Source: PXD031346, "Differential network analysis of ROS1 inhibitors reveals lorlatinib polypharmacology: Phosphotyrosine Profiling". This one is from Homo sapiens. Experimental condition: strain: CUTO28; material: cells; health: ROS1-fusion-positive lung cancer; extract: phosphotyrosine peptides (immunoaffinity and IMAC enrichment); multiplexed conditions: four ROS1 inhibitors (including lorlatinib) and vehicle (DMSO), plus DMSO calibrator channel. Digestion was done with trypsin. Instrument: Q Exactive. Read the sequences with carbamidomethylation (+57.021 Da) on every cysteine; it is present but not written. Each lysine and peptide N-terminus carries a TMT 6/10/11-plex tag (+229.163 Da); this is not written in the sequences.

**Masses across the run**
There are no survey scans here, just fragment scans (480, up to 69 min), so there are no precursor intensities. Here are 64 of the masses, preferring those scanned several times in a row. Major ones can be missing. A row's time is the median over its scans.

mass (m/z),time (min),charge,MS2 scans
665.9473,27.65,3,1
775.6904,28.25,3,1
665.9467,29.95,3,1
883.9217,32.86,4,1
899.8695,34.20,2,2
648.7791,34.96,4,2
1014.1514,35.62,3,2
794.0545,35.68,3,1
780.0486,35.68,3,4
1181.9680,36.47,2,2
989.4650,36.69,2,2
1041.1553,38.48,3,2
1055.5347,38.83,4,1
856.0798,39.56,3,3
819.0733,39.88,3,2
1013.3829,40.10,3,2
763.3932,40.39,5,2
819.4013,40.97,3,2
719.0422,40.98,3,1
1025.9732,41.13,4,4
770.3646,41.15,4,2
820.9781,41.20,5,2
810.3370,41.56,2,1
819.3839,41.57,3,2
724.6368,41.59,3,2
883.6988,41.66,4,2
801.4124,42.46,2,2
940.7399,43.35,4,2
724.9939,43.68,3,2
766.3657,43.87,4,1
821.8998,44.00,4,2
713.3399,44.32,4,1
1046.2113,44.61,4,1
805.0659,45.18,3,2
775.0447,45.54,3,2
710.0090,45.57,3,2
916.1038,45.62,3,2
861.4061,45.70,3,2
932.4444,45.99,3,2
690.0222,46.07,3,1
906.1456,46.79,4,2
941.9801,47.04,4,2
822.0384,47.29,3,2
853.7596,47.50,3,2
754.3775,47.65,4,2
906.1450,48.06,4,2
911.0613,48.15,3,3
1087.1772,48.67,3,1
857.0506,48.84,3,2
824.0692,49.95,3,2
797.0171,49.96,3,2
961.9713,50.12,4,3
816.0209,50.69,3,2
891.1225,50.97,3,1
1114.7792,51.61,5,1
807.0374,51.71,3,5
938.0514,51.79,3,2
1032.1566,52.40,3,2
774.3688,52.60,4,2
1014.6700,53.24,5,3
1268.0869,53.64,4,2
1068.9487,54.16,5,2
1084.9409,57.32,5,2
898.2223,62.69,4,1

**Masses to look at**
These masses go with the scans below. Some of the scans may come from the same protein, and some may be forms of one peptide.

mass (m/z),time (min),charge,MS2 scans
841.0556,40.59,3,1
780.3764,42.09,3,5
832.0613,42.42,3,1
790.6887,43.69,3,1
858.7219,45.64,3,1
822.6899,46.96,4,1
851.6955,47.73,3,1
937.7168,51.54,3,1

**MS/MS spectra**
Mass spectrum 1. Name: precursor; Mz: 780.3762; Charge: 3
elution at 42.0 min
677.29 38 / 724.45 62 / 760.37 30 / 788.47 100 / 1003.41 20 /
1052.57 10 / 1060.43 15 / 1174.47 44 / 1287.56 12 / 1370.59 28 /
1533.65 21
Likeliest peptide: GQESEY(ph)GNITYPPAM(ox)K
Match confidence: 90%
Assigned peaks:
m/z 760.37: b5
m/z 1003.41: b6
m/z 1052.57: y7
m/z 1060.43: b7
m/z 1174.47: b8
m/z 1287.56: b9
m/z 1370.59: b10-H2O
m/z 1533.65: b11-H2O

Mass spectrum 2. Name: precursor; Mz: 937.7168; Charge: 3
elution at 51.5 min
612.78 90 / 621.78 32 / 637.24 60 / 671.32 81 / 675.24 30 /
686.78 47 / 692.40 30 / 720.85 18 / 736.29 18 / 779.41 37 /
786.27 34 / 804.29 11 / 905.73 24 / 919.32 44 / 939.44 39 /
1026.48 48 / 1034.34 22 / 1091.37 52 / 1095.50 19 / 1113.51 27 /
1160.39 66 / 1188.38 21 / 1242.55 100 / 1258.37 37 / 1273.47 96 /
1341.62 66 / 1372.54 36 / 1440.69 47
Likeliest peptide: EVFSSCSSEVVLS(ph)GDDEEY(ph)QR
Match confidence: 99%
Assigned peaks:
m/z 637.24: y10-H3PO4²⁺
m/z 675.24: y4
m/z 686.78: y11-H3PO4²⁺
m/z 779.41: b5
m/z 804.29: y5
m/z 919.32: y6
m/z 939.44: b6
m/z 1026.48: b7
m/z 1034.34: y7
m/z 1091.37: y8
m/z 1095.50: b8-H2O
m/z 1113.51: b8
m/z 1160.39: y9-H3PO4
m/z 1242.55: b9
m/z 1258.37: y9
m/z 1273.47: y10-H3PO4
m/z 1341.62: b10
m/z 1372.54: y11-H3PO4
m/z 1440.69: b11

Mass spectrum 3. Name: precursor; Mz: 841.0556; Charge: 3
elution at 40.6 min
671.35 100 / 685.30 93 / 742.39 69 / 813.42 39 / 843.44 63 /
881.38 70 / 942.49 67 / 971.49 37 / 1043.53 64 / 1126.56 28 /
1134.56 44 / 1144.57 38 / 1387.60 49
Likeliest peptide: TPQQEETTY(ph)YQTALPGNDR
Match confidence: 95%
Assigned peaks:
m/z 671.35: y6
m/z 742.39: y7
m/z 843.44: y8
m/z 942.49: b6
m/z 971.49: y9
m/z 1043.53: b7
m/z 1126.56: b8-H2O
m/z 1134.56: y10
m/z 1144.57: b8
m/z 1387.60: b9

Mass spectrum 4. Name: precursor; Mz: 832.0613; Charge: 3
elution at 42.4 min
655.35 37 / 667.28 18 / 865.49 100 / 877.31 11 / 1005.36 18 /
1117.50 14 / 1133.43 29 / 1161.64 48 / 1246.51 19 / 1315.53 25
Likeliest peptide: DCEY(ph)QQISPGAAPLPASPGAR
Match confidence: 90%
Assigned peaks:
m/z 655.35: y7
m/z 865.49: y9
m/z 877.31: b4
m/z 1005.36: b5
m/z 1133.43: b6
m/z 1161.64: y13
m/z 1246.51: b7
m/z 1315.53: b8-H2O

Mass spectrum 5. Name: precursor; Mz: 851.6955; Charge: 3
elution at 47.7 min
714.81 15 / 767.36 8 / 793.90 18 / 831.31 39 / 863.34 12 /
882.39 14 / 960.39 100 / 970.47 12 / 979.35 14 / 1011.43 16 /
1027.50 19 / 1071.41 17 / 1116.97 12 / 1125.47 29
Likeliest peptide: S(ph)LAADDEGGPELEPDY(ph)GTATR
Match confidence: 85%
Not ruled out: something else (confidence 15%)
Assigned peaks:
m/z 714.81: y12²⁺
m/z 767.36: b5
m/z 863.34: y7
m/z 882.39: b6
m/z 960.39: y8
m/z 970.47: b8-H3PO4
m/z 1011.43: b7
m/z 1027.50: b9-H3PO4
m/z 1071.41: y9-H2O
m/z 1125.47: b9

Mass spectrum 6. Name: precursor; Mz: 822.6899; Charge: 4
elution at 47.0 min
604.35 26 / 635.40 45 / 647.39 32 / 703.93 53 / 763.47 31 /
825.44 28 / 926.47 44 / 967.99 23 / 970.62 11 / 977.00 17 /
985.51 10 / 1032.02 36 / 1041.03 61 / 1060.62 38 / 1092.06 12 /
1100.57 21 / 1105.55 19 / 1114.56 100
Likeliest peptide: KTPQGPPEIY(ph)SDTQFPSLQSTAK
Match confidence: 90%
Assigned peaks:
m/z 604.35: y9²⁺
m/z 635.40: y4
m/z 647.39: b8²⁺
m/z 703.93: b9²⁺
m/z 763.47: y5
m/z 825.44: b10²⁺
m/z 926.47: b12²⁺
m/z 967.99: b13-H2O²⁺
m/z 970.62: b5
m/z 977.00: b13²⁺
m/z 1032.02: b14-H2O²⁺
m/z 1041.03: b14²⁺
m/z 1060.62: y8
m/z 1105.55: b15-H2O²⁺
m/z 1114.56: b15²⁺

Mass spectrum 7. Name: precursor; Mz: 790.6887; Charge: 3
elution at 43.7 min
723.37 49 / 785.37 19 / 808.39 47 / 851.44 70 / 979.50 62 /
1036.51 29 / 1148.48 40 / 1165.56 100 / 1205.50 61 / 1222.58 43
Likeliest peptide: VCAYGAQGEGPY(ph)SSLVSCR
Match confidence: 85%
Not ruled out: something else (confidence 15%)
Assigned peaks:
m/z 723.37: b4
m/z 808.39: y7
m/z 851.44: b6
m/z 979.50: b7
m/z 1036.51: b8
m/z 1148.48: y9
m/z 1165.56: b9
m/z 1205.50: y10
m/z 1222.58: b10

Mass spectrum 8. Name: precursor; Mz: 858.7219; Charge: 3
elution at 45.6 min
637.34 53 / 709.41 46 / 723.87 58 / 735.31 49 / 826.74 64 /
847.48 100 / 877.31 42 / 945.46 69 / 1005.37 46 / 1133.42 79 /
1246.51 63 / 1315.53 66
Relative to scan 4, this peptide measures about 79.98 Da heavier. Recurring here: that scan's b4, b5, b6 and b7. Moved by the same mass: that scan's y7 to 735.31, y9 to 945.46.
Likeliest peptide: DCEY(ph)QQISPGAAPLPAS(ph)PGAR
Match confidence: 90%
Assigned peaks:
m/z 637.34: y7-H3PO4
m/z 735.31: y7
m/z 847.48: y9-H3PO4
m/z 877.31: b4
m/z 945.46: y9
m/z 1005.37: b5
m/z 1133.42: b6
m/z 1246.51: b7
m/z 1315.53: b8-H2O

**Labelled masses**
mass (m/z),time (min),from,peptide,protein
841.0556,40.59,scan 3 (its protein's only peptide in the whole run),TPQQEETTY(ph)YQTALPGNDR,USP25 (rests on one peptide)
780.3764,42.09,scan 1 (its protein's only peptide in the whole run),GQESEY(ph)GNITYPPAM(ox)K,PTPN6 (rests on one peptide)
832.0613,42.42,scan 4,DCEY(ph)QQISPGAAPLPASPGAR,ZDHHC18
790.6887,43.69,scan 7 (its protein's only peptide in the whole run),VCAYGAQGEGPY(ph)SSLVSCR,ITGB4 (rests on one peptide)
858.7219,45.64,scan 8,DCEY(ph)QQISPGAAPLPAS(ph)PGAR,ZDHHC18
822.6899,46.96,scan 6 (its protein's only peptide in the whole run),KTPQGPPEIY(ph)SDTQFPSLQSTAK,CDV3 (rests on one peptide)
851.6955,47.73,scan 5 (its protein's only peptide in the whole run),S(ph)LAADDEGGPELEPDY(ph)GTATR,ARVCF (rests on one peptide)
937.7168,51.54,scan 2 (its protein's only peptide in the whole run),EVFSSCSSEVVLS(ph)GDDEEY(ph)QR,AHNAK (rests on one peptide)